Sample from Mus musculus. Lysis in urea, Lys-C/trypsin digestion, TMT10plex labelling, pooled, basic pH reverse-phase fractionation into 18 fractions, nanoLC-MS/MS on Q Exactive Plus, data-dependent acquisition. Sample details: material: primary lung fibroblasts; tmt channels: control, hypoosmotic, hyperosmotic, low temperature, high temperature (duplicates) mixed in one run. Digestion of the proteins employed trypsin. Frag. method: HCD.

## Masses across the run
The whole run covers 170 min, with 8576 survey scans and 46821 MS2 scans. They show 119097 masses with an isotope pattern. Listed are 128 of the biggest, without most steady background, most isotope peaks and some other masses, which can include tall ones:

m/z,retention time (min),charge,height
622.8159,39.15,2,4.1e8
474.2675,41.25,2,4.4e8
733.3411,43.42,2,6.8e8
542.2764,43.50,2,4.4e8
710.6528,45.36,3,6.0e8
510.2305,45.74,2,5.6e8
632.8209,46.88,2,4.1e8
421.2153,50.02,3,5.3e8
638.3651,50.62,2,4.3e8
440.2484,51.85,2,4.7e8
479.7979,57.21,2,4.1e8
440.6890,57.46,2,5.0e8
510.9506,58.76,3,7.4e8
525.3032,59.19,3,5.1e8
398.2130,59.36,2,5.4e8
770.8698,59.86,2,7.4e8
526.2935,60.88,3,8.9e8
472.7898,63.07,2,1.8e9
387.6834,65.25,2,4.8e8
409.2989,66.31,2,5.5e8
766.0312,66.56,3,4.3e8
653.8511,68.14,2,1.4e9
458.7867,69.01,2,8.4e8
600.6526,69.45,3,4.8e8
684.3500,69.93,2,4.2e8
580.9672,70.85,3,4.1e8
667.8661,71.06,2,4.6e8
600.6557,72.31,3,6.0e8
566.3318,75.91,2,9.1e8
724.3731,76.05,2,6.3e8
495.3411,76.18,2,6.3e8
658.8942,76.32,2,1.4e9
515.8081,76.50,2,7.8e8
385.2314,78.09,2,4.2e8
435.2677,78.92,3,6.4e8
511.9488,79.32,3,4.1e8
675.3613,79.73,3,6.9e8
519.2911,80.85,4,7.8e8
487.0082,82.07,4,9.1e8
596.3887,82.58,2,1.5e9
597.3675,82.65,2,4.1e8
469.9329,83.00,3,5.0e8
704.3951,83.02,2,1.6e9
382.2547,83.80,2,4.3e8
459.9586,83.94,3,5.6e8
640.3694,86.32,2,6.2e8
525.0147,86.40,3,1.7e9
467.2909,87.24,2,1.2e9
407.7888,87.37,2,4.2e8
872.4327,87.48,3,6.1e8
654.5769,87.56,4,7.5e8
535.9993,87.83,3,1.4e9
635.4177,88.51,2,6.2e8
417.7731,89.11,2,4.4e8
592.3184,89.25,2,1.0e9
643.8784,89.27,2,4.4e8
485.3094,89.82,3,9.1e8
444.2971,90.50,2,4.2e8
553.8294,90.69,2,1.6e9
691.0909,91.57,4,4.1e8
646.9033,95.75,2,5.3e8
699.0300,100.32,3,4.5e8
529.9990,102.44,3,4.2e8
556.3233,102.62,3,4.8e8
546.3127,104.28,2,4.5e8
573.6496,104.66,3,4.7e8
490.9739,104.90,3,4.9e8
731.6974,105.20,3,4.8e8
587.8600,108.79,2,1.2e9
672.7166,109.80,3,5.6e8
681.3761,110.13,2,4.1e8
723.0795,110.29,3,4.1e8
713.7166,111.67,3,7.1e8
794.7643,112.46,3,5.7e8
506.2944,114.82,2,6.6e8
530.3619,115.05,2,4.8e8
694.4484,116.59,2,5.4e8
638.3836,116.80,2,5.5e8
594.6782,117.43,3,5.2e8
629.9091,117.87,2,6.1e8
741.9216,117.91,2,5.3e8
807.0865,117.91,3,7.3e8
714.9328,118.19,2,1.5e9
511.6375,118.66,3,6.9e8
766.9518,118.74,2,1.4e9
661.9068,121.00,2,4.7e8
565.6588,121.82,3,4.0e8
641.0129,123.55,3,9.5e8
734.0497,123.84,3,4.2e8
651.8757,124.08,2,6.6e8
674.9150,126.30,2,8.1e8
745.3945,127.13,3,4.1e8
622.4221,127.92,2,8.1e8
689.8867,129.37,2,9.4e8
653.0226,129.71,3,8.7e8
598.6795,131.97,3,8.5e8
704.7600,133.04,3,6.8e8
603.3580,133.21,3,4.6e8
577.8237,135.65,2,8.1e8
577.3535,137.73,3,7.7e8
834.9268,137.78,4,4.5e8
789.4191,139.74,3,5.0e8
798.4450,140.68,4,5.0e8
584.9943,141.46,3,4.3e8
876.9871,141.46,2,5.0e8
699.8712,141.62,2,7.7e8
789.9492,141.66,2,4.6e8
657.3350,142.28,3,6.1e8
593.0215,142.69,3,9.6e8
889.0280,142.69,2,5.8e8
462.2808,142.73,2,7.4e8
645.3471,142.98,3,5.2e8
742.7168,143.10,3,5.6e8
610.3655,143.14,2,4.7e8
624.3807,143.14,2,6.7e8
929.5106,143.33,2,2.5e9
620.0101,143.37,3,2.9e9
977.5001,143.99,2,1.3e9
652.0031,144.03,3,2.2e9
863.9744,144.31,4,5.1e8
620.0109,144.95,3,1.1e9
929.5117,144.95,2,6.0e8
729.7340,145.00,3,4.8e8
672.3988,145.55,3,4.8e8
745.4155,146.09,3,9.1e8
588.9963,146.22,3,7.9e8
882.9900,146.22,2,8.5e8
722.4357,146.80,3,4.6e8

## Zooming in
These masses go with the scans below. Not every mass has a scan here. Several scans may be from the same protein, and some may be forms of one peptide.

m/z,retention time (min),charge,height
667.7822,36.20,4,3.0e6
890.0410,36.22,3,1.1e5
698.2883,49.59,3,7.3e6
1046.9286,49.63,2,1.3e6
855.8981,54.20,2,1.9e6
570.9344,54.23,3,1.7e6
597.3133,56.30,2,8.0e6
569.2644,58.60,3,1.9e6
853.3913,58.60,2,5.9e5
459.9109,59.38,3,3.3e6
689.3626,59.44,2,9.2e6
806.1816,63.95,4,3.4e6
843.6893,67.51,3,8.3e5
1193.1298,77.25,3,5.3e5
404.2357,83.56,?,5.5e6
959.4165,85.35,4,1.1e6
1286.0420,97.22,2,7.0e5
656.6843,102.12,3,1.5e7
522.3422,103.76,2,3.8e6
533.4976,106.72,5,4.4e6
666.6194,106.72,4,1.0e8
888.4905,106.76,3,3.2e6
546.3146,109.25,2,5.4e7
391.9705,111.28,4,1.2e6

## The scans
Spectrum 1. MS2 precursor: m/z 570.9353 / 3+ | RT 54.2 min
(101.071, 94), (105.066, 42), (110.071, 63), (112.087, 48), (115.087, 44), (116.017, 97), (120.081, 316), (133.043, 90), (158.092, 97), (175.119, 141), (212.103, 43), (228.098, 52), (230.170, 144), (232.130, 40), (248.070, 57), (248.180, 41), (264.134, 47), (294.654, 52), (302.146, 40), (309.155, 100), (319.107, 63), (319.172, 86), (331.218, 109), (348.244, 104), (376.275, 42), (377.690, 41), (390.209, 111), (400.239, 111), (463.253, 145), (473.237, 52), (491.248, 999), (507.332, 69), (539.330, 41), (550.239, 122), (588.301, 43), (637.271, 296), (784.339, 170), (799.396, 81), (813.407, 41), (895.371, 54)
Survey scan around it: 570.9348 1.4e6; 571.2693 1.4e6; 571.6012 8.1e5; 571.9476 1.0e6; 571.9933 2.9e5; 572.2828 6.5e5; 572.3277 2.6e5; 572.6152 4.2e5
Suggested sequence: (+229.16)-TC(+57.02)PPNQFSC(+57.02)ASGR - 0.99
From: Prolow-density lipoprotein receptor-related protein 1 (Lrp1, Q91ZX7)
Marked peaks:
(101.071, 94) = immonium Q, (105.066, 42) = unassigned, (110.071, 63) = unassigned, (112.087, 48) = immonium R-NH3, (115.087, 44) = unassigned, (116.017, 97) = unassigned, (120.081, 316) = immonium F, (133.043, 90) = immonium C(cam), (158.092, 97) = y_1-NH3, (175.119, 141) = y_1, (212.103, 43) = int(PN), (228.098, 52) = unassigned, (230.170, 144) = cleaved tag, (232.130, 40) = unassigned, (248.070, 57) = int(SC(+57.02)), (248.180, 41) = unassigned, (264.134, 47) = unassigned, (294.654, 52) = unassigned, (302.146, 40) = y_3-NH3, (309.155, 100) = int(PPN), (319.107, 63) = int(SC(+57.02)A), (319.172, 86) = y_3, (331.218, 109) = b_1, (348.244, 104) = unassigned, (376.275, 42) = unassigned, (377.690, 41) = unassigned, (390.209, 111) = y_4, (400.239, 111) = unassigned, (463.253, 145) = a_2, (473.237, 52) = b_2-H2O, (491.248, 999) = b_2, (507.332, 69) = unassigned, (539.330, 41) = unassigned, (550.239, 122) = y_5, (588.301, 43) = b_3, (637.271, 296) = y_6, (784.339, 170) = y_7, (799.396, 81) = b_5, (813.407, 41) = unassigned, (895.371, 54) = y_8-NH3

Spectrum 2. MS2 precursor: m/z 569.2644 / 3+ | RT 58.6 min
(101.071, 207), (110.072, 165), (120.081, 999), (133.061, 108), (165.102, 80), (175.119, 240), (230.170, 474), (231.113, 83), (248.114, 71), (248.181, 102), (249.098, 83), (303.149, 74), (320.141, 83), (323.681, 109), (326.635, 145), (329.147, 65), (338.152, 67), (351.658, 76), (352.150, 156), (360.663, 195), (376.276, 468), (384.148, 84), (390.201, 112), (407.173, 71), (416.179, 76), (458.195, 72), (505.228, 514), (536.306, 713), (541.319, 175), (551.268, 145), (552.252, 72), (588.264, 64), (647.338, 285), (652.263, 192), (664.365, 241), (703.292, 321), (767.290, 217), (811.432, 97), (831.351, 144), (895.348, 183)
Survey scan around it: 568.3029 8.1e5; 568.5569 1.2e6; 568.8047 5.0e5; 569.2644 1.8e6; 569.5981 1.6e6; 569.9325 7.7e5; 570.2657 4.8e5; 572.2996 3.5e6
Suggested sequence: (+229.16)-C(+57.02)DM(+15.99)DQFQC(+57.02)K(+229.16) - 0.99
From: Prolow-density lipoprotein receptor-related protein 1 (Lrp1, Q91ZX7)
Marked peaks:
(101.071, 207) = immonium Q, (110.072, 165) = unassigned, (120.081, 999) = immonium F, (133.061, 108) = unassigned, (165.102, 80) = unassigned, (175.119, 240) = unassigned, (230.170, 474) = cleaved tag, (231.113, 83) = unassigned, (248.114, 71) = unassigned, (248.181, 102) = unassigned, (249.098, 83) = unassigned, (303.149, 74) = unassigned, (320.141, 83) = unassigned, (323.681, 109) = unassigned, (326.635, 145) = unassigned, (329.147, 65) = unassigned, (338.152, 67) = unassigned, (351.658, 76) = unassigned, (352.150, 156) = unassigned, (360.663, 195) = unassigned, (376.276, 468) = y_1, (384.148, 84) = unassigned, (390.201, 112) = b_1, (407.173, 71) = unassigned, (416.179, 76) = unassigned, (458.195, 72) = unassigned, (505.228, 514) = b_2, (536.306, 713) = y_2, (541.319, 175) = unassigned, (551.268, 145) = unassigned, (552.252, 72) = unassigned, (588.264, 64) = b_3-CH4SO, (647.338, 285) = y_3-NH3, (652.263, 192) = b_3, (664.365, 241) = y_3, (703.292, 321) = b_4-CH4SO, (767.290, 217) = b_4, (811.432, 97) = y_4, (831.351, 144) = b_5-CH4SO, (895.348, 183) = b_5

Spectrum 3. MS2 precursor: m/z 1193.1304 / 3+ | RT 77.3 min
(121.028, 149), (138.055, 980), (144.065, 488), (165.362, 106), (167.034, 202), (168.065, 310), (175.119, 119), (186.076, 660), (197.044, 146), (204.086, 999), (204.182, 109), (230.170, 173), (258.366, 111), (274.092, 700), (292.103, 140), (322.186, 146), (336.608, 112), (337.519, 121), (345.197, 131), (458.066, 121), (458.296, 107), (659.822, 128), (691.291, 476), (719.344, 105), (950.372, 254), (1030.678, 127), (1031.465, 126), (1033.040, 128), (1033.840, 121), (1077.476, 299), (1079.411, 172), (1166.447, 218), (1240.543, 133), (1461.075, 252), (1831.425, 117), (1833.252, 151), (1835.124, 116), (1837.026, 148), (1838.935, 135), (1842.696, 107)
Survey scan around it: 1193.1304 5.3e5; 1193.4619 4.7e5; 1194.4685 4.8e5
Suggested sequence: (+229.16)-DC(+57.02)ADGSDESPEC(+57.02)EYPTC(+57.02)GPNEFR, carrying O-linked sugar of composition HexNAc1Hex1NeuAc1 (+656.228 Da) at an undetermined site - 0.90
From: Prolow-density lipoprotein receptor-related protein 1 (Lrp1, Q91ZX7)
Marked peaks:
(121.028, 149) = unassigned, (138.055, 980) = HexNAc fragment, (144.065, 488) = HexNAc fragment, (165.362, 106) = unassigned, (167.034, 202) = unassigned, (168.065, 310) = HexNAc-2H2O, (175.119, 119) = y_1, (186.076, 660) = HexNAc-H2O, (197.044, 146) = unassigned, (204.086, 999) = HexNAc, (204.182, 109) = unassigned, (230.170, 173) = cleaved tag, (258.366, 111) = unassigned, (274.092, 700) = NeuAc-H2O, (292.103, 140) = NeuAc, (322.186, 146) = y_2, (336.608, 112) = unassigned, (337.519, 121) = unassigned, (345.197, 131) = b_1, (458.066, 121) = unassigned, (458.296, 107) = unassigned, (659.822, 128) = unassigned, (691.291, 476) = b_4, (719.344, 105) = y_6, (950.372, 254) = b_7, (1030.678, 127) = unassigned, (1031.465, 126) = unassigned, (1033.040, 128) = unassigned, (1033.840, 121) = unassigned, (1077.476, 299) = y_9, (1079.411, 172) = b_8, (1166.447, 218) = b_9, (1240.543, 133) = y_10, (1461.075, 252) = Y0 2+, (1831.425, 117) = unassigned, (1833.252, 151) = unassigned, (1835.124, 116) = unassigned, (1837.026, 148) = unassigned, (1838.935, 135) = unassigned, (1842.696, 107) = unassigned

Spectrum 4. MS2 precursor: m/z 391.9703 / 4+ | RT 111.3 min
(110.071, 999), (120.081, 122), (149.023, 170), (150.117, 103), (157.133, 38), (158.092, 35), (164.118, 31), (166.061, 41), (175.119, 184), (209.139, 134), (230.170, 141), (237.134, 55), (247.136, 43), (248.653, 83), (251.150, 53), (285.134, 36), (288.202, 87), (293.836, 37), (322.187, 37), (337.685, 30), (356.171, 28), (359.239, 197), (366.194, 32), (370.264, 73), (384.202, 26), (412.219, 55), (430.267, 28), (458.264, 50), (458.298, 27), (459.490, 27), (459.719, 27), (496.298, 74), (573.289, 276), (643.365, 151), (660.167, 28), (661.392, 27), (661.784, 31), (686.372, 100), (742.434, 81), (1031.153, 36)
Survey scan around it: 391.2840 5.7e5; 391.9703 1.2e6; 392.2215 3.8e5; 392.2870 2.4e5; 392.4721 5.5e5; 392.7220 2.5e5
Suggested sequence: (+229.16)-PMDLHVFHALR - 0.99
From: Prolow-density lipoprotein receptor-related protein 1 (Lrp1, Q91ZX7)
Marked peaks:
(110.071, 999) = immonium H, (120.081, 122) = immonium F, (149.023, 170) = unassigned, (150.117, 103) = unassigned, (157.133, 38) = unassigned, (158.092, 35) = y_1-NH3, (164.118, 31) = unassigned, (166.061, 41) = unassigned, (175.119, 184) = y_1, (209.139, 134) = int(HV-CO), (230.170, 141) = cleaved tag, (237.134, 55) = int(HV), (247.136, 43) = unassigned, (248.653, 83) = y_4 2+, (251.150, 53) = int(LH), (285.134, 36) = int(FH), (288.202, 87) = y_2, (293.836, 37) = y_7 3+, (322.187, 37) = y_5 2+, (337.685, 30) = unassigned, (356.171, 28) = int(FHA), (359.239, 197) = y_3, (366.194, 32) = unassigned, (370.264, 73) = unassigned, (384.202, 26) = int(HVF), (412.219, 55) = b_5 2+, (430.267, 28) = a_2, (458.264, 50) = b_2, (458.298, 27) = unassigned, (459.490, 27) = unassigned, (459.719, 27) = unassigned, (496.298, 74) = y_4, (573.289, 276) = b_3, (643.365, 151) = y_5, (660.167, 28) = unassigned, (661.392, 27) = unassigned, (661.784, 31) = unassigned, (686.372, 100) = b_4, (742.434, 81) = y_6, (1031.153, 36) = unassigned

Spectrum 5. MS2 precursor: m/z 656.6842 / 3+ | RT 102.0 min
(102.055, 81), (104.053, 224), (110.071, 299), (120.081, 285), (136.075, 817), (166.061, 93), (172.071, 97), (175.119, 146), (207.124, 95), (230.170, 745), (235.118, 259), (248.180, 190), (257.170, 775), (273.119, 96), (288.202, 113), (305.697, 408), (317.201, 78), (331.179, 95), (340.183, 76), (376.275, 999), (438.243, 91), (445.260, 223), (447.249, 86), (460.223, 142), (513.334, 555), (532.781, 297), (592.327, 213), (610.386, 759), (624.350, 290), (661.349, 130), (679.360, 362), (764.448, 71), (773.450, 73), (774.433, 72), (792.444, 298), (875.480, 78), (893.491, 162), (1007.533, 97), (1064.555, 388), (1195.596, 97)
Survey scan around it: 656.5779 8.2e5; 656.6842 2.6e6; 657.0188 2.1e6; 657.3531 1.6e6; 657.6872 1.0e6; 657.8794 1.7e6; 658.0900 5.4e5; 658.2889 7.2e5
Suggested sequence: (+229.16)-SQFSLTNGMYPHK(+229.16) - 0.99
From: Large ribosomal subunit protein eL6 (Rpl6, P47911)
Marked peaks:
(102.055, 81) = unassigned, (104.053, 224) = immonium M, (110.071, 299) = immonium H, (120.081, 285) = immonium F, (136.075, 817) = immonium Y, (166.061, 93) = unassigned, (172.071, 97) = int(NG), (175.119, 146) = unassigned, (207.124, 95) = int(PH-CO), (230.170, 745) = cleaved tag, (235.118, 259) = int(PH), (248.180, 190) = unassigned, (257.170, 775) = y_2 2+, (273.119, 96) = int(TNG), (288.202, 113) = unassigned, (305.697, 408) = y_3 2+, (317.201, 78) = b_1, (331.179, 95) = unassigned, (340.183, 76) = unassigned, (376.275, 999) = y_1, (438.243, 91) = unassigned, (445.260, 223) = b_2, (447.249, 86) = unassigned, (460.223, 142) = unassigned, (513.334, 555) = y_2, (532.781, 297) = unassigned, (592.327, 213) = b_3, (610.386, 759) = y_3, (624.350, 290) = unassigned, (661.349, 130) = b_4-H2O, (679.360, 362) = b_4, (764.448, 71) = a_5, (773.450, 73) = y_4, (774.433, 72) = b_5-H2O, (792.444, 298) = b_5, (875.480, 78) = b_6-H2O, (893.491, 162) = b_6, (1007.533, 97) = b_7, (1064.555, 388) = b_8, (1195.596, 97) = b_9

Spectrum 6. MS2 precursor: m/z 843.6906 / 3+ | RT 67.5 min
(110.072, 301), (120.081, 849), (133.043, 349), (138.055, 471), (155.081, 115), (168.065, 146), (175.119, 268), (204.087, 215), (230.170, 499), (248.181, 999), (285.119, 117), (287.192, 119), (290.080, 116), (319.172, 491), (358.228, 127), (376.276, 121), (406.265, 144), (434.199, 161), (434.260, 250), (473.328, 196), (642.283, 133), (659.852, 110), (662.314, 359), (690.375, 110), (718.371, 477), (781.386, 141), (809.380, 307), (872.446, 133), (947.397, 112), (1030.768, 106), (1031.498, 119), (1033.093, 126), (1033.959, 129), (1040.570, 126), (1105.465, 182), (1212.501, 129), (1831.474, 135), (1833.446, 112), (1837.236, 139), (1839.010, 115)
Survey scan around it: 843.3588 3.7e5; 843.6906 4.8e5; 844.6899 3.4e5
Suggested sequence: (+229.16)-QC(+57.02)SGFC(+57.02)ENFGTC(+57.02)QM(+15.99)AADGSR isolated at M+1 - 0.75
From: Prolow-density lipoprotein receptor-related protein 1 (Lrp1, Q91ZX7), if the peptide is right
Marked peaks:
(110.072, 301) = unassigned, (120.081, 849) = immonium F, (133.043, 349) = immonium C(cam), (138.055, 471) = unassigned, (155.081, 115) = unassigned, (168.065, 146) = unassigned, (175.119, 268) = y_1, (204.087, 215) = unassigned, (230.170, 499) = cleaved tag, (248.181, 999) = unassigned, (285.119, 117) = unassigned, (287.192, 119) = unassigned, (290.080, 116) = unassigned, (319.172, 491) = y_3, (358.228, 127) = b_1, (376.276, 121) = unassigned, (406.265, 144) = unassigned, (434.199, 161) = y_4, (434.260, 250) = unassigned, (473.328, 196) = unassigned, (642.283, 133) = unassigned, (659.852, 110) = unassigned, (662.314, 359) = b_4, (690.375, 110) = unassigned, (718.371, 477) = unassigned, (781.386, 141) = a_5, (809.380, 307) = b_5, (872.446, 133) = unassigned, (947.397, 112) = y_9-CH4SO, (1030.768, 106) = unassigned, (1031.498, 119) = unassigned, (1033.093, 126) = unassigned, (1033.959, 129) = unassigned, (1040.570, 126) = unassigned, (1105.465, 182) = y_11-CH4SO, (1212.501, 129) = b_8, (1831.474, 135) = unassigned, (1833.446, 112) = unassigned, (1837.236, 139) = unassigned, (1839.010, 115) = unassigned

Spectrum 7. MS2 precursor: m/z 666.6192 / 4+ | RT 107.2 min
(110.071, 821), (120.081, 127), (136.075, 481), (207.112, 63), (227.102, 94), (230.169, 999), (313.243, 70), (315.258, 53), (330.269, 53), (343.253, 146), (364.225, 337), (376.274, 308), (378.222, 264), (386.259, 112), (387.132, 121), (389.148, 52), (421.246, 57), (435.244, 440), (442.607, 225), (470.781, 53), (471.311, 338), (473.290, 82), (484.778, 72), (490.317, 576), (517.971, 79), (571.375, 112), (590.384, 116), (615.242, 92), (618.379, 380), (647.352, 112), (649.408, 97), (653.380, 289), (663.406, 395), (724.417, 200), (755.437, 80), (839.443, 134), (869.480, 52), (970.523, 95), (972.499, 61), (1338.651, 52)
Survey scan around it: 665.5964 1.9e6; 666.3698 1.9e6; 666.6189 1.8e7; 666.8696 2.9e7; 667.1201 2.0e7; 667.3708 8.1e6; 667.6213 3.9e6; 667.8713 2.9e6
Suggested sequence: (+229.16)-LQFHNVK(+229.16)PEC(+57.02)LDAYNK(+229.16) - 0.99
From: Protein NipSnap homolog 2 (Nipsnap2, O55126)
Marked peaks:
(110.071, 821) = immonium H, (120.081, 127) = immonium F, (136.075, 481) = immonium Y, (207.112, 63) = unassigned, (227.102, 94) = int(PE), (230.169, 999) = cleaved tag, (313.243, 70) = unassigned, (315.258, 53) = a_1, (330.269, 53) = unassigned, (343.253, 146) = b_1, (364.225, 337) = unassigned, (376.274, 308) = y_1, (378.222, 264) = b_4 2+, (386.259, 112) = unassigned, (387.132, 121) = int(PEC(+57.02)), (389.148, 52) = int(C(+57.02)LD), (421.246, 57) = unassigned, (435.244, 440) = b_5 2+, (442.607, 225) = b_7 3+, (470.781, 53) = unassigned, (471.311, 338) = b_2, (473.290, 82) = y_2-NH3, (484.778, 72) = b_6 2+, (490.317, 576) = y_2, (517.971, 79) = b_9 3+, (571.375, 112) = int(NVK(+229.16)), (590.384, 116) = a_3, (615.242, 92) = int(PEC(+57.02)LD), (618.379, 380) = b_3, (647.352, 112) = b_12 3+, (649.408, 97) = unassigned, (653.380, 289) = y_3, (663.406, 395) = b_7 2+, (724.417, 200) = y_4, (755.437, 80) = b_4, (839.443, 134) = y_5, (869.480, 52) = b_5, (970.523, 95) = b_12 2+, (972.499, 61) = unassigned, (1338.651, 52) = y_9

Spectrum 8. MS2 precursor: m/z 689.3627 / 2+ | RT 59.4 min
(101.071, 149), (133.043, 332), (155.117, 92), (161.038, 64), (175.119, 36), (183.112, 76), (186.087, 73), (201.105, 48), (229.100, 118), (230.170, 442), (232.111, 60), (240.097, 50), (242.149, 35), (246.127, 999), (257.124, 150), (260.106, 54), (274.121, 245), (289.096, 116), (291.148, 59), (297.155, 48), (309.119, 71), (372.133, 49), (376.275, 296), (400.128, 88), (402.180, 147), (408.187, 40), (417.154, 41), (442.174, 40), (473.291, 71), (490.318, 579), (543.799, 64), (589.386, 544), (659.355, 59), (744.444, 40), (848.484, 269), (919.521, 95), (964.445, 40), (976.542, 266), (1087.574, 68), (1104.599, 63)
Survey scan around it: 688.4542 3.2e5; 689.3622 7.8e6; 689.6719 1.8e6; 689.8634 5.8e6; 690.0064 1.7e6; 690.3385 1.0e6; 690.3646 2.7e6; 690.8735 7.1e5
Suggested sequence: C(+57.02)LQGAC(+57.02)VVNK(+229.16) - 0.99
From: Prolow-density lipoprotein receptor-related protein 1 (Lrp1, Q91ZX7)
Marked peaks:
(101.071, 149) = immonium Q, (133.043, 332) = a_1, (155.117, 92) = unassigned, (161.038, 64) = unassigned, (175.119, 36) = unassigned, (183.112, 76) = unassigned, (186.087, 73) = int(QG), (201.105, 48) = unassigned, (229.100, 118) = unassigned, (230.170, 442) = cleaved tag, (232.111, 60) = int(C(+57.02)V-CO), (240.097, 50) = unassigned, (242.149, 35) = int(LQ), (246.127, 999) = a_2, (257.124, 150) = int(QGA), (260.106, 54) = int(C(+57.02)V), (274.121, 245) = b_2, (289.096, 116) = int(GAC(+57.02)), (291.148, 59) = unassigned, (297.155, 48) = unassigned, (309.119, 71) = unassigned, (372.133, 49) = unassigned, (376.275, 296) = y_1, (400.128, 88) = unassigned, (402.180, 147) = b_3, (408.187, 40) = unassigned, (417.154, 41) = int(QGAC(+57.02)), (442.174, 40) = b_4-NH3, (473.291, 71) = y_2-NH3, (490.318, 579) = y_2, (543.799, 64) = unassigned, (589.386, 544) = y_3, (659.355, 59) = unassigned, (744.444, 40) = unassigned, (848.484, 269) = y_5, (919.521, 95) = y_6, (964.445, 40) = unassigned, (976.542, 266) = y_7, (1087.574, 68) = y_8-NH3, (1104.599, 63) = y_8

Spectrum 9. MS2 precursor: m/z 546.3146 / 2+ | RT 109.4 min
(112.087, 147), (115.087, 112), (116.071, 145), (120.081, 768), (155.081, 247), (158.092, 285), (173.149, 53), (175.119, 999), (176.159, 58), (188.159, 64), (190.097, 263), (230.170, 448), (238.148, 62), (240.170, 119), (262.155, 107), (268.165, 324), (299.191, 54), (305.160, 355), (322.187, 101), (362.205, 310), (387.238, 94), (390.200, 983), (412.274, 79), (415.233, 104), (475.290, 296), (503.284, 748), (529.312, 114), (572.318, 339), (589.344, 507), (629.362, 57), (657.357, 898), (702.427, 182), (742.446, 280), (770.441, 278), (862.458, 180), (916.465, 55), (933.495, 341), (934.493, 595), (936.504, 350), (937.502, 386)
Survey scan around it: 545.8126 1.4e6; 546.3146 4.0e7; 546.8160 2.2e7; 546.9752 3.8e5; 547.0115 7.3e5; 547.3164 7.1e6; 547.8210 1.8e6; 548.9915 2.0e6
Suggested sequence: (+229.16)-C(+57.02)IPGIFR - 0.99
From: Prolow-density lipoprotein receptor-related protein 1 (Lrp1, Q91ZX7)
Marked peaks:
(112.087, 147) = immonium R-NH3, (115.087, 112) = unassigned, (116.071, 145) = unassigned, (120.081, 768) = immonium F, (155.081, 247) = int(PG), (158.092, 285) = y_1-NH3, (173.149, 53) = unassigned, (175.119, 999) = y_1, (176.159, 58) = unassigned, (188.159, 64) = unassigned, (190.097, 263) = unassigned, (230.170, 448) = cleaved tag, (238.148, 62) = unassigned, (240.170, 119) = unassigned, (262.155, 107) = unassigned, (268.165, 324) = int(IPG), (299.191, 54) = unassigned, (305.160, 355) = y_2-NH3, (322.187, 101) = y_2, (362.205, 310) = a_1, (387.238, 94) = unassigned, (390.200, 983) = b_1, (412.274, 79) = unassigned, (415.233, 104) = int(PGIF), (475.290, 296) = a_2, (503.284, 748) = b_2, (529.312, 114) = unassigned, (572.318, 339) = y_5-NH3, (589.344, 507) = y_5, (629.362, 57) = a_4, (657.357, 898) = b_4, (702.427, 182) = y_6, (742.446, 280) = a_5, (770.441, 278) = b_5, (862.458, 180) = unassigned, (916.465, 55) = unassigned, (933.495, 341) = unassigned, (934.493, 595) = unassigned, (936.504, 350) = unassigned, (937.502, 386) = unassigned

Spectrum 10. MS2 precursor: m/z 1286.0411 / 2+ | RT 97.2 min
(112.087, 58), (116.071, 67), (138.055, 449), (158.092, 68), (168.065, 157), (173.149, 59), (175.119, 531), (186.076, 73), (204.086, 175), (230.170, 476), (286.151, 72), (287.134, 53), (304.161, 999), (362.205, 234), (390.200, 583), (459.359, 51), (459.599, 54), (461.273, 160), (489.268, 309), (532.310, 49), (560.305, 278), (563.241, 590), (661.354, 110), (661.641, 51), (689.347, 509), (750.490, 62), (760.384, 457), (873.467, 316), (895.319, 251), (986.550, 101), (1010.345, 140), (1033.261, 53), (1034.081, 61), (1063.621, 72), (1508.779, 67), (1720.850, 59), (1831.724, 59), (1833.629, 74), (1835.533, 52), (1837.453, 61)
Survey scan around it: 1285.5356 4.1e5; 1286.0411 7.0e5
Suggested sequence: (+229.16)-C(+57.02)VAEALLC(+57.02)NGQDDC(+57.02)GDGSDER isolated at M+1 - 0.98
From: Prolow-density lipoprotein receptor-related protein 1 (Lrp1, Q91ZX7)
Marked peaks:
(112.087, 58) = immonium R-NH3, (116.071, 67) = unassigned, (138.055, 449) = unassigned, (158.092, 68) = y_1-NH3, (168.065, 157) = unassigned, (173.149, 59) = unassigned, (175.119, 531) = y_1, (186.076, 73) = unassigned, (204.086, 175) = unassigned, (230.170, 476) = cleaved tag, (286.151, 72) = y_2-H2O, (287.134, 53) = y_2-NH3, (304.161, 999) = y_2, (362.205, 234) = a_1, (390.200, 583) = b_1, (459.359, 51) = unassigned, (459.599, 54) = unassigned, (461.273, 160) = a_2, (489.268, 309) = b_2, (532.310, 49) = a_3, (560.305, 278) = b_3, (563.241, 590) = y_5, (661.354, 110) = a_4, (661.641, 51) = unassigned, (689.347, 509) = b_4, (750.490, 62) = unassigned, (760.384, 457) = b_5, (873.467, 316) = b_6, (895.319, 251) = y_8, (986.550, 101) = b_7, (1010.345, 140) = y_9, (1033.261, 53) = unassigned, (1034.081, 61) = unassigned, (1063.621, 72) = unassigned, (1508.779, 67) = unassigned, (1720.850, 59) = unassigned, (1831.724, 59) = unassigned, (1833.629, 74) = unassigned, (1835.533, 52) = unassigned, (1837.453, 61) = unassigned

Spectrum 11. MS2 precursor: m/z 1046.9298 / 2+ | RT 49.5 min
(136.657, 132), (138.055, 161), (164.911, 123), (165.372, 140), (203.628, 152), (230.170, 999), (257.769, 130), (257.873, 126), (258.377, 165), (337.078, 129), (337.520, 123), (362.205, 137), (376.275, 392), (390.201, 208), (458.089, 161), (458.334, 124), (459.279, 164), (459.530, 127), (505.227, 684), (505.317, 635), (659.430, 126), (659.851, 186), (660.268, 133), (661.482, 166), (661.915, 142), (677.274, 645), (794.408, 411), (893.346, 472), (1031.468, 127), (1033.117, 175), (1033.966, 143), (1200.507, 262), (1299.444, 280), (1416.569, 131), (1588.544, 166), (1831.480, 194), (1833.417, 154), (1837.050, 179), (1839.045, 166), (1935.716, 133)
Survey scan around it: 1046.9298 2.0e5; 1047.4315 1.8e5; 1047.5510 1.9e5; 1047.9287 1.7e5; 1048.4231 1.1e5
Suggested sequence: (+229.16)-C(+57.02)DGDTDC(+57.02)MDSSDEK(+229.16) - 0.99
From: Prolow-density lipoprotein receptor-related protein 1 (Lrp1, Q91ZX7)
Marked peaks:
(136.657, 132) = unassigned, (138.055, 161) = unassigned, (164.911, 123) = unassigned, (165.372, 140) = unassigned, (203.628, 152) = unassigned, (230.170, 999) = cleaved tag, (257.769, 130) = unassigned, (257.873, 126) = unassigned, (258.377, 165) = unassigned, (337.078, 129) = unassigned, (337.520, 123) = unassigned, (362.205, 137) = a_1, (376.275, 392) = y_1, (390.201, 208) = b_1, (458.089, 161) = unassigned, (458.334, 124) = unassigned, (459.279, 164) = unassigned, (459.530, 127) = unassigned, (505.227, 684) = b_2, (505.317, 635) = y_2, (659.430, 126) = unassigned, (659.851, 186) = unassigned, (660.268, 133) = unassigned, (661.482, 166) = unassigned, (661.915, 142) = unassigned, (677.274, 645) = b_4, (794.408, 411) = y_5, (893.346, 472) = b_6, (1031.468, 127) = unassigned, (1033.117, 175) = unassigned, (1033.966, 143) = unassigned, (1200.507, 262) = y_8, (1299.444, 280) = b_9, (1416.569, 131) = y_10, (1588.544, 166) = b_12, (1831.480, 194) = unassigned, (1833.417, 154) = unassigned, (1837.050, 179) = unassigned, (1839.045, 166) = unassigned, (1935.716, 133) = unassigned

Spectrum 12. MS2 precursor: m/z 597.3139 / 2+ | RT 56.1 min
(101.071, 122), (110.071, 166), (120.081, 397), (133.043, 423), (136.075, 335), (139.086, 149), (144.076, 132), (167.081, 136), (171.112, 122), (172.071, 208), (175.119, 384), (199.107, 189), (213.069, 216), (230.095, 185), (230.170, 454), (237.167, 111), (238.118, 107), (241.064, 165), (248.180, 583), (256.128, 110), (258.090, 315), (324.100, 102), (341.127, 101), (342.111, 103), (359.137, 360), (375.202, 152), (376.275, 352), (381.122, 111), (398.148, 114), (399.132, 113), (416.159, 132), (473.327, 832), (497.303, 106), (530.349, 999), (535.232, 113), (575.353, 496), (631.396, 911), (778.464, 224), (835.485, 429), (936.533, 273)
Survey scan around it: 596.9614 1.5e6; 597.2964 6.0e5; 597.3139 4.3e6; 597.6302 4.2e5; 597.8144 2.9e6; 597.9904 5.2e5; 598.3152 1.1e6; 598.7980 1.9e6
Suggested sequence: C(+57.02)PTGFTGPK(+229.16) - 0.99
From: Prolow-density lipoprotein receptor-related protein 1 (Lrp1, Q91ZX7)
Marked peaks:
(101.071, 122) = unassigned, (110.071, 166) = unassigned, (120.081, 397) = immonium F, (133.043, 423) = a_1, (136.075, 335) = unassigned, (139.086, 149) = unassigned, (144.076, 132) = unassigned, (167.081, 136) = unassigned, (171.112, 122) = int(PT-CO), (172.071, 208) = unassigned, (175.119, 384) = unassigned, (199.107, 189) = int(PT), (213.069, 216) = unassigned, (230.095, 185) = a_2, (230.170, 454) = cleaved tag, (237.167, 111) = unassigned, (238.118, 107) = int(PTG-H2O), (241.064, 165) = unassigned, (248.180, 583) = unassigned, (256.128, 110) = int(PTG), (258.090, 315) = b_2, (324.100, 102) = unassigned, (341.127, 101) = b_3-H2O, (342.111, 103) = unassigned, (359.137, 360) = b_3, (375.202, 152) = unassigned, (376.275, 352) = y_1, (381.122, 111) = unassigned, (398.148, 114) = b_4-H2O, (399.132, 113) = unassigned, (416.159, 132) = b_4, (473.327, 832) = y_2, (497.303, 106) = unassigned, (530.349, 999) = y_3, (535.232, 113) = unassigned, (575.353, 496) = unassigned, (631.396, 911) = y_4, (778.464, 224) = y_5, (835.485, 429) = y_6, (936.533, 273) = y_7

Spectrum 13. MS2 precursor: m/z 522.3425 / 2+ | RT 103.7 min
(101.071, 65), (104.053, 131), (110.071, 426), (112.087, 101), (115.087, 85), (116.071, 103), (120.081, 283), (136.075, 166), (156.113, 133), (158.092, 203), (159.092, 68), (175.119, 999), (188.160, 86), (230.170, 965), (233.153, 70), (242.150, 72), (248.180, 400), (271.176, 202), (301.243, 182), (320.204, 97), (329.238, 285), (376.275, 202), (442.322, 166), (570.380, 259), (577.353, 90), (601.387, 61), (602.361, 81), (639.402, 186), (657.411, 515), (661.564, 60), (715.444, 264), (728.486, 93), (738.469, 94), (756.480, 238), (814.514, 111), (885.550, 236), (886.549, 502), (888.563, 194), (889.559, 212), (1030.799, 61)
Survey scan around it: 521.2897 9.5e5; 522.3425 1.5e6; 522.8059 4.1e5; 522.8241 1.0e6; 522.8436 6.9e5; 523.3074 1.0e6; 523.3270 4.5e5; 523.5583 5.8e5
Suggested sequence: (+229.16)-VLQSVLR - 0.99
From: Pleckstrin homology domain-containing family H member 2 (Plekhh2, Q8C115) (or a close relative)
Marked peaks:
(101.071, 65) = immonium Q, (104.053, 131) = unassigned, (110.071, 426) = unassigned, (112.087, 101) = immonium R-NH3, (115.087, 85) = unassigned, (116.071, 103) = unassigned, (120.081, 283) = unassigned, (136.075, 166) = unassigned, (156.113, 133) = unassigned, (158.092, 203) = y_1-NH3, (159.092, 68) = unassigned, (175.119, 999) = y_1, (188.160, 86) = unassigned, (230.170, 965) = cleaved tag, (233.153, 70) = unassigned, (242.150, 72) = int(LQ), (248.180, 400) = unassigned, (271.176, 202) = y_2-NH3, (301.243, 182) = a_1, (320.204, 97) = unassigned, (329.238, 285) = b_1, (376.275, 202) = unassigned, (442.322, 166) = b_2, (570.380, 259) = b_3, (577.353, 90) = unassigned, (601.387, 61) = unassigned, (602.361, 81) = y_5, (639.402, 186) = b_4-H2O, (657.411, 515) = b_4, (661.564, 60) = unassigned, (715.444, 264) = y_6, (728.486, 93) = a_5, (738.469, 94) = b_5-H2O, (756.480, 238) = b_5, (814.514, 111) = unassigned, (885.550, 236) = unassigned, (886.549, 502) = unassigned, (888.563, 194) = unassigned, (889.559, 212) = unassigned, (1030.799, 61) = unassigned

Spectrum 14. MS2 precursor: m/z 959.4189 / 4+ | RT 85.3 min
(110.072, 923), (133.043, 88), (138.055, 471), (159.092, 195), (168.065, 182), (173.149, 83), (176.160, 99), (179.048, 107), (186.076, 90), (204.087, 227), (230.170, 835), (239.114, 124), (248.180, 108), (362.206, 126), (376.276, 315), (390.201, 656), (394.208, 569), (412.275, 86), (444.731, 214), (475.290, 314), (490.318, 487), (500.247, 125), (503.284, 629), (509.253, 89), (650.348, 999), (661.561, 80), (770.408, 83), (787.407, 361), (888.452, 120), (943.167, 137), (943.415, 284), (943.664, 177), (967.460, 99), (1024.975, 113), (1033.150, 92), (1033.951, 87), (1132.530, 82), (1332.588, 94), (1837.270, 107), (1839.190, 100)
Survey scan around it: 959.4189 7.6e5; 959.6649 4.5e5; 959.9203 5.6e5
Suggested sequence: (+229.16)-C(+57.02)IPM(+15.99)SWTC(+57.02)DK(+229.16)EDDC(+57.02)ENGEDETHC(+57.02)NK(+229.16) isolated at M+1 - 0.70; or (+229.16)-C(+57.02)IP(+15.99)MSWTC(+57.02)DK(+229.16)EDDC(+57.02)ENGEDETHC(+57.02)NK(+229.16) isolated at M+1 - 0.10; or (+229.16)-C(+57.02)IPM(+15.99)SWTC(+57.02)DK(+229.16)EDDC(+57.02)EN(+0.98)GEDETHC(+57.02)NK(+229.16) - 0.05
From: Prolow-density lipoprotein receptor-related protein 1 (Lrp1, Q91ZX7)
Marked peaks under the best match:
(110.072, 923) = immonium H, (133.043, 88) = immonium C(cam), (138.055, 471) = unassigned, (159.092, 195) = immonium W, (168.065, 182) = unassigned, (173.149, 83) = unassigned, (176.160, 99) = unassigned, (179.048, 107) = unassigned, (186.076, 90) = unassigned, (204.087, 227) = unassigned, (230.170, 835) = cleaved tag, (239.114, 124) = int(TH), (248.180, 108) = unassigned, (362.206, 126) = a_1, (376.276, 315) = y_1, (390.201, 656) = b_1, (394.208, 569) = y_4 2+, (412.275, 86) = unassigned, (444.731, 214) = y_5 2+, (475.290, 314) = a_2, (490.318, 487) = y_2, (500.247, 125) = y_6-H2O 2+, (503.284, 629) = b_2, (509.253, 89) = y_6 2+, (650.348, 999) = y_3, (661.561, 80) = unassigned, (770.408, 83) = b_5-CH4SO, (787.407, 361) = y_4, (888.452, 120) = y_5, (943.167, 137) = prec-CH4SO 4+, (943.415, 284) = prec-CH4SO 4+ 13C, (943.664, 177) = prec-CH4SO 4+ 13C2, (967.460, 99) = unassigned, (1024.975, 113) = unassigned, (1033.150, 92) = unassigned, (1033.951, 87) = unassigned, (1132.530, 82) = y_7, (1332.588, 94) = b_9-CH4SO, (1837.270, 107) = unassigned, (1839.190, 100) = unassigned

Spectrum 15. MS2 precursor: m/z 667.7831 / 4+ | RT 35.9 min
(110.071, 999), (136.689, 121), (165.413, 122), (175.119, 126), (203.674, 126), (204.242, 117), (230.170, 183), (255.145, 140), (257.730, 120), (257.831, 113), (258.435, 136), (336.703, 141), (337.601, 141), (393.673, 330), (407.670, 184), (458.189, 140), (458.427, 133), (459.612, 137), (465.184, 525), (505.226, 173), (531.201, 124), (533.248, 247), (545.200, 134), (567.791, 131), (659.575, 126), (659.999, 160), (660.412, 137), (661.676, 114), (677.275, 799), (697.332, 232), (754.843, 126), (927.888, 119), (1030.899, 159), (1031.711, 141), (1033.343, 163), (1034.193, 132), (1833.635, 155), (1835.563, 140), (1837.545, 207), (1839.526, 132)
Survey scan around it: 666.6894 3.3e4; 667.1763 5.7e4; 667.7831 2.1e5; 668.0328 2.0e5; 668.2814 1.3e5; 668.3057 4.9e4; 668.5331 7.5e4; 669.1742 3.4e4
Suggested sequence: (+229.16)-C(+57.02)DGDHDC(+57.02)ADGSDEK(+229.16)DC(+57.02)TPR - 0.99
From: Prolow-density lipoprotein receptor-related protein 1 (Lrp1, Q91ZX7)
Marked peaks:
(110.071, 999) = immonium H, (136.689, 121) = unassigned, (165.413, 122) = unassigned, (175.119, 126) = y_1, (203.674, 126) = unassigned, (204.242, 117) = unassigned, (230.170, 183) = cleaved tag, (255.145, 140) = y_2-NH3, (257.730, 120) = unassigned, (257.831, 113) = unassigned, (258.435, 136) = unassigned, (336.703, 141) = unassigned, (337.601, 141) = unassigned, (393.673, 330) = unassigned, (407.670, 184) = b_5 2+, (458.189, 140) = unassigned, (458.427, 133) = unassigned, (459.612, 137) = unassigned, (465.184, 525) = b_6 2+, (505.226, 173) = b_2, (531.201, 124) = unassigned, (533.248, 247) = y_4, (545.200, 134) = b_7 2+, (567.791, 131) = y_7 2+, (659.575, 126) = unassigned, (659.999, 160) = unassigned, (660.412, 137) = unassigned, (661.676, 114) = unassigned, (677.275, 799) = b_4, (697.332, 232) = y_10 2+, (754.843, 126) = y_11 2+, (927.888, 119) = y_14 2+, (1030.899, 159) = unassigned, (1031.711, 141) = unassigned, (1033.343, 163) = unassigned, (1034.193, 132) = unassigned, (1833.635, 155) = unassigned, (1835.563, 140) = unassigned, (1837.545, 207) = unassigned, (1839.526, 132) = unassigned

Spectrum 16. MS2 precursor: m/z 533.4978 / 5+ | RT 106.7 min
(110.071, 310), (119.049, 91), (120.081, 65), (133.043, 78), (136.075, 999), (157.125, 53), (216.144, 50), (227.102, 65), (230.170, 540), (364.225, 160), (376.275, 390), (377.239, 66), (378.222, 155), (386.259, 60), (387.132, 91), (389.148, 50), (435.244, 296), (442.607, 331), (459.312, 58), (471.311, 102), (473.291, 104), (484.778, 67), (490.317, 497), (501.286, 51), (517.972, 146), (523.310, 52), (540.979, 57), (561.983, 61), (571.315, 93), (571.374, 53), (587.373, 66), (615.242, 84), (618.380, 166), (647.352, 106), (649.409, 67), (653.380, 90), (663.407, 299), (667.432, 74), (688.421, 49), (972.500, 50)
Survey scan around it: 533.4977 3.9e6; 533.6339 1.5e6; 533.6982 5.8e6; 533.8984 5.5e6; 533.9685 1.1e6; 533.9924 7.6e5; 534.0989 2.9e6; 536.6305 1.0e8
Same neutral mass as scan 7, in a different charge state. Recurring here: scan 7's b_6 2+, b_7 2+, b_7 3+, b_9 3+, b_12 3+, y_1, y_2 and y_3.
Suggested sequence: (+229.16)-LQFHNVK(+229.16)PEC(+57.02)LDAYNK(+229.16) - 0.99
From: Protein NipSnap homolog 2 (Nipsnap2, O55126)
Marked peaks:
(110.071, 310) = immonium H, (119.049, 91) = unassigned, (120.081, 65) = immonium F, (133.043, 78) = immonium C(cam), (136.075, 999) = immonium Y, (157.125, 53) = unassigned, (216.144, 50) = unassigned, (227.102, 65) = int(PE), (230.170, 540) = cleaved tag, (364.225, 160) = unassigned, (376.275, 390) = y_1, (377.239, 66) = unassigned, (378.222, 155) = b_4 2+, (386.259, 60) = unassigned, (387.132, 91) = int(PEC(+57.02)), (389.148, 50) = int(C(+57.02)LD), (435.244, 296) = b_5 2+, (442.607, 331) = b_7 3+, (459.312, 58) = unassigned, (471.311, 102) = b_2, (473.291, 104) = y_2-NH3, (484.778, 67) = b_6 2+, (490.317, 497) = y_2, (501.286, 51) = unassigned, (517.972, 146) = b_9 3+, (523.310, 52) = unassigned, (540.979, 57) = unassigned, (561.983, 61) = unassigned, (571.315, 93) = b_10 3+, (571.374, 53) = int(NVK(+229.16)), (587.373, 66) = unassigned, (615.242, 84) = int(PEC(+57.02)LD), (618.380, 166) = b_3, (647.352, 106) = b_12 3+, (649.409, 67) = unassigned, (653.380, 90) = y_3, (663.407, 299) = b_7 2+, (667.432, 74) = unassigned, (688.421, 49) = unassigned, (972.500, 50) = unassigned

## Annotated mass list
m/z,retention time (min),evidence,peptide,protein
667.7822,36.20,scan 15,(+229.16)-C(+57.02)DGDHDC(+57.02)ADGSDEK(+229.16)DC(+57.02)TPR,Lrp1
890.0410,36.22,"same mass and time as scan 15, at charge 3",(+229.16)-C(+57.02)DGDHDC(+57.02)ADGSDEK(+229.16)DC(+57.02)TPR,Lrp1
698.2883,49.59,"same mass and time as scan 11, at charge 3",(+229.16)-C(+57.02)DGDTDC(+57.02)MDSSDEK(+229.16),Lrp1
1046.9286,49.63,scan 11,(+229.16)-C(+57.02)DGDTDC(+57.02)MDSSDEK(+229.16),Lrp1
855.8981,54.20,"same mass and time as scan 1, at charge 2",(+229.16)-TC(+57.02)PPNQFSC(+57.02)ASGR,Lrp1
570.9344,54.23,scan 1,(+229.16)-TC(+57.02)PPNQFSC(+57.02)ASGR,Lrp1
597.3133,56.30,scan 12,C(+57.02)PTGFTGPK(+229.16),Lrp1
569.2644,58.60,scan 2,(+229.16)-C(+57.02)DM(+15.99)DQFQC(+57.02)K(+229.16),Lrp1
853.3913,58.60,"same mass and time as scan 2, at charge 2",(+229.16)-C(+57.02)DM(+15.99)DQFQC(+57.02)K(+229.16),Lrp1
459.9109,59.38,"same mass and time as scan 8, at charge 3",C(+57.02)LQGAC(+57.02)VVNK(+229.16),Lrp1
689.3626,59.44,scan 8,C(+57.02)LQGAC(+57.02)VVNK(+229.16),Lrp1
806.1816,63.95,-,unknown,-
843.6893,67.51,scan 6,(+229.16)-QC(+57.02)SGFC(+57.02)ENFGTC(+57.02)QM(+15.99)AADGSR isolated at M+1 (uncertain),"Lrp1, if the peptide is right"
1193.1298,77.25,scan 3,"(+229.16)-DC(+57.02)ADGSDESPEC(+57.02)EYPTC(+57.02)GPNEFR and O-linked sugar of composition HexNAc1Hex1NeuAc1 (+656.228 Da), position not fixed by the fragments",Lrp1
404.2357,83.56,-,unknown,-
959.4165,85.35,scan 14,(+229.16)-C(+57.02)IPM(+15.99)SWTC(+57.02)DK(+229.16)EDDC(+57.02)ENGEDETHC(+57.02)NK(+229.16) isolated at M+1 (modification uncertain),Lrp1
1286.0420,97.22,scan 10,(+229.16)-C(+57.02)VAEALLC(+57.02)NGQDDC(+57.02)GDGSDER isolated at M+1,Lrp1
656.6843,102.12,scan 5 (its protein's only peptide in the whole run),(+229.16)-SQFSLTNGMYPHK(+229.16),Rpl6 (rests on one peptide)
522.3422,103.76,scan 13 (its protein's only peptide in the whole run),(+229.16)-VLQSVLR,Plekhh2 (or a close relative) (rests on one peptide)
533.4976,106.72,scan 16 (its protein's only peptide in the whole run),(+229.16)-LQFHNVK(+229.16)PEC(+57.02)LDAYNK(+229.16),Nipsnap2 (rests on one peptide)
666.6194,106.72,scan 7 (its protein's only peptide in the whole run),(+229.16)-LQFHNVK(+229.16)PEC(+57.02)LDAYNK(+229.16),Nipsnap2 (rests on one peptide)
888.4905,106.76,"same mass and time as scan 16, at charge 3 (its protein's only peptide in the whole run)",(+229.16)-LQFHNVK(+229.16)PEC(+57.02)LDAYNK(+229.16),Nipsnap2 (rests on one peptide)
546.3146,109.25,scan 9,(+229.16)-C(+57.02)IPGIFR,Lrp1
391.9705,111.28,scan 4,(+229.16)-PMDLHVFHALR,Lrp1

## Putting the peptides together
- Scans 1, 2, 3, 4, 8, 9, 10, 11, 12, 14 and 15: 11 peptides of Prolow-density lipoprotein receptor-related protein 1 (Lrp1, Q91ZX7). These scans cover residues 936-948, 1083-1096, 2709-2733, 2843-2865, 2918-2938, 3276-3286, 3427-3433, 3595-3622, 4259-4267 and 4348-4357 of its 4545 residues. Scan 6 may belong here too.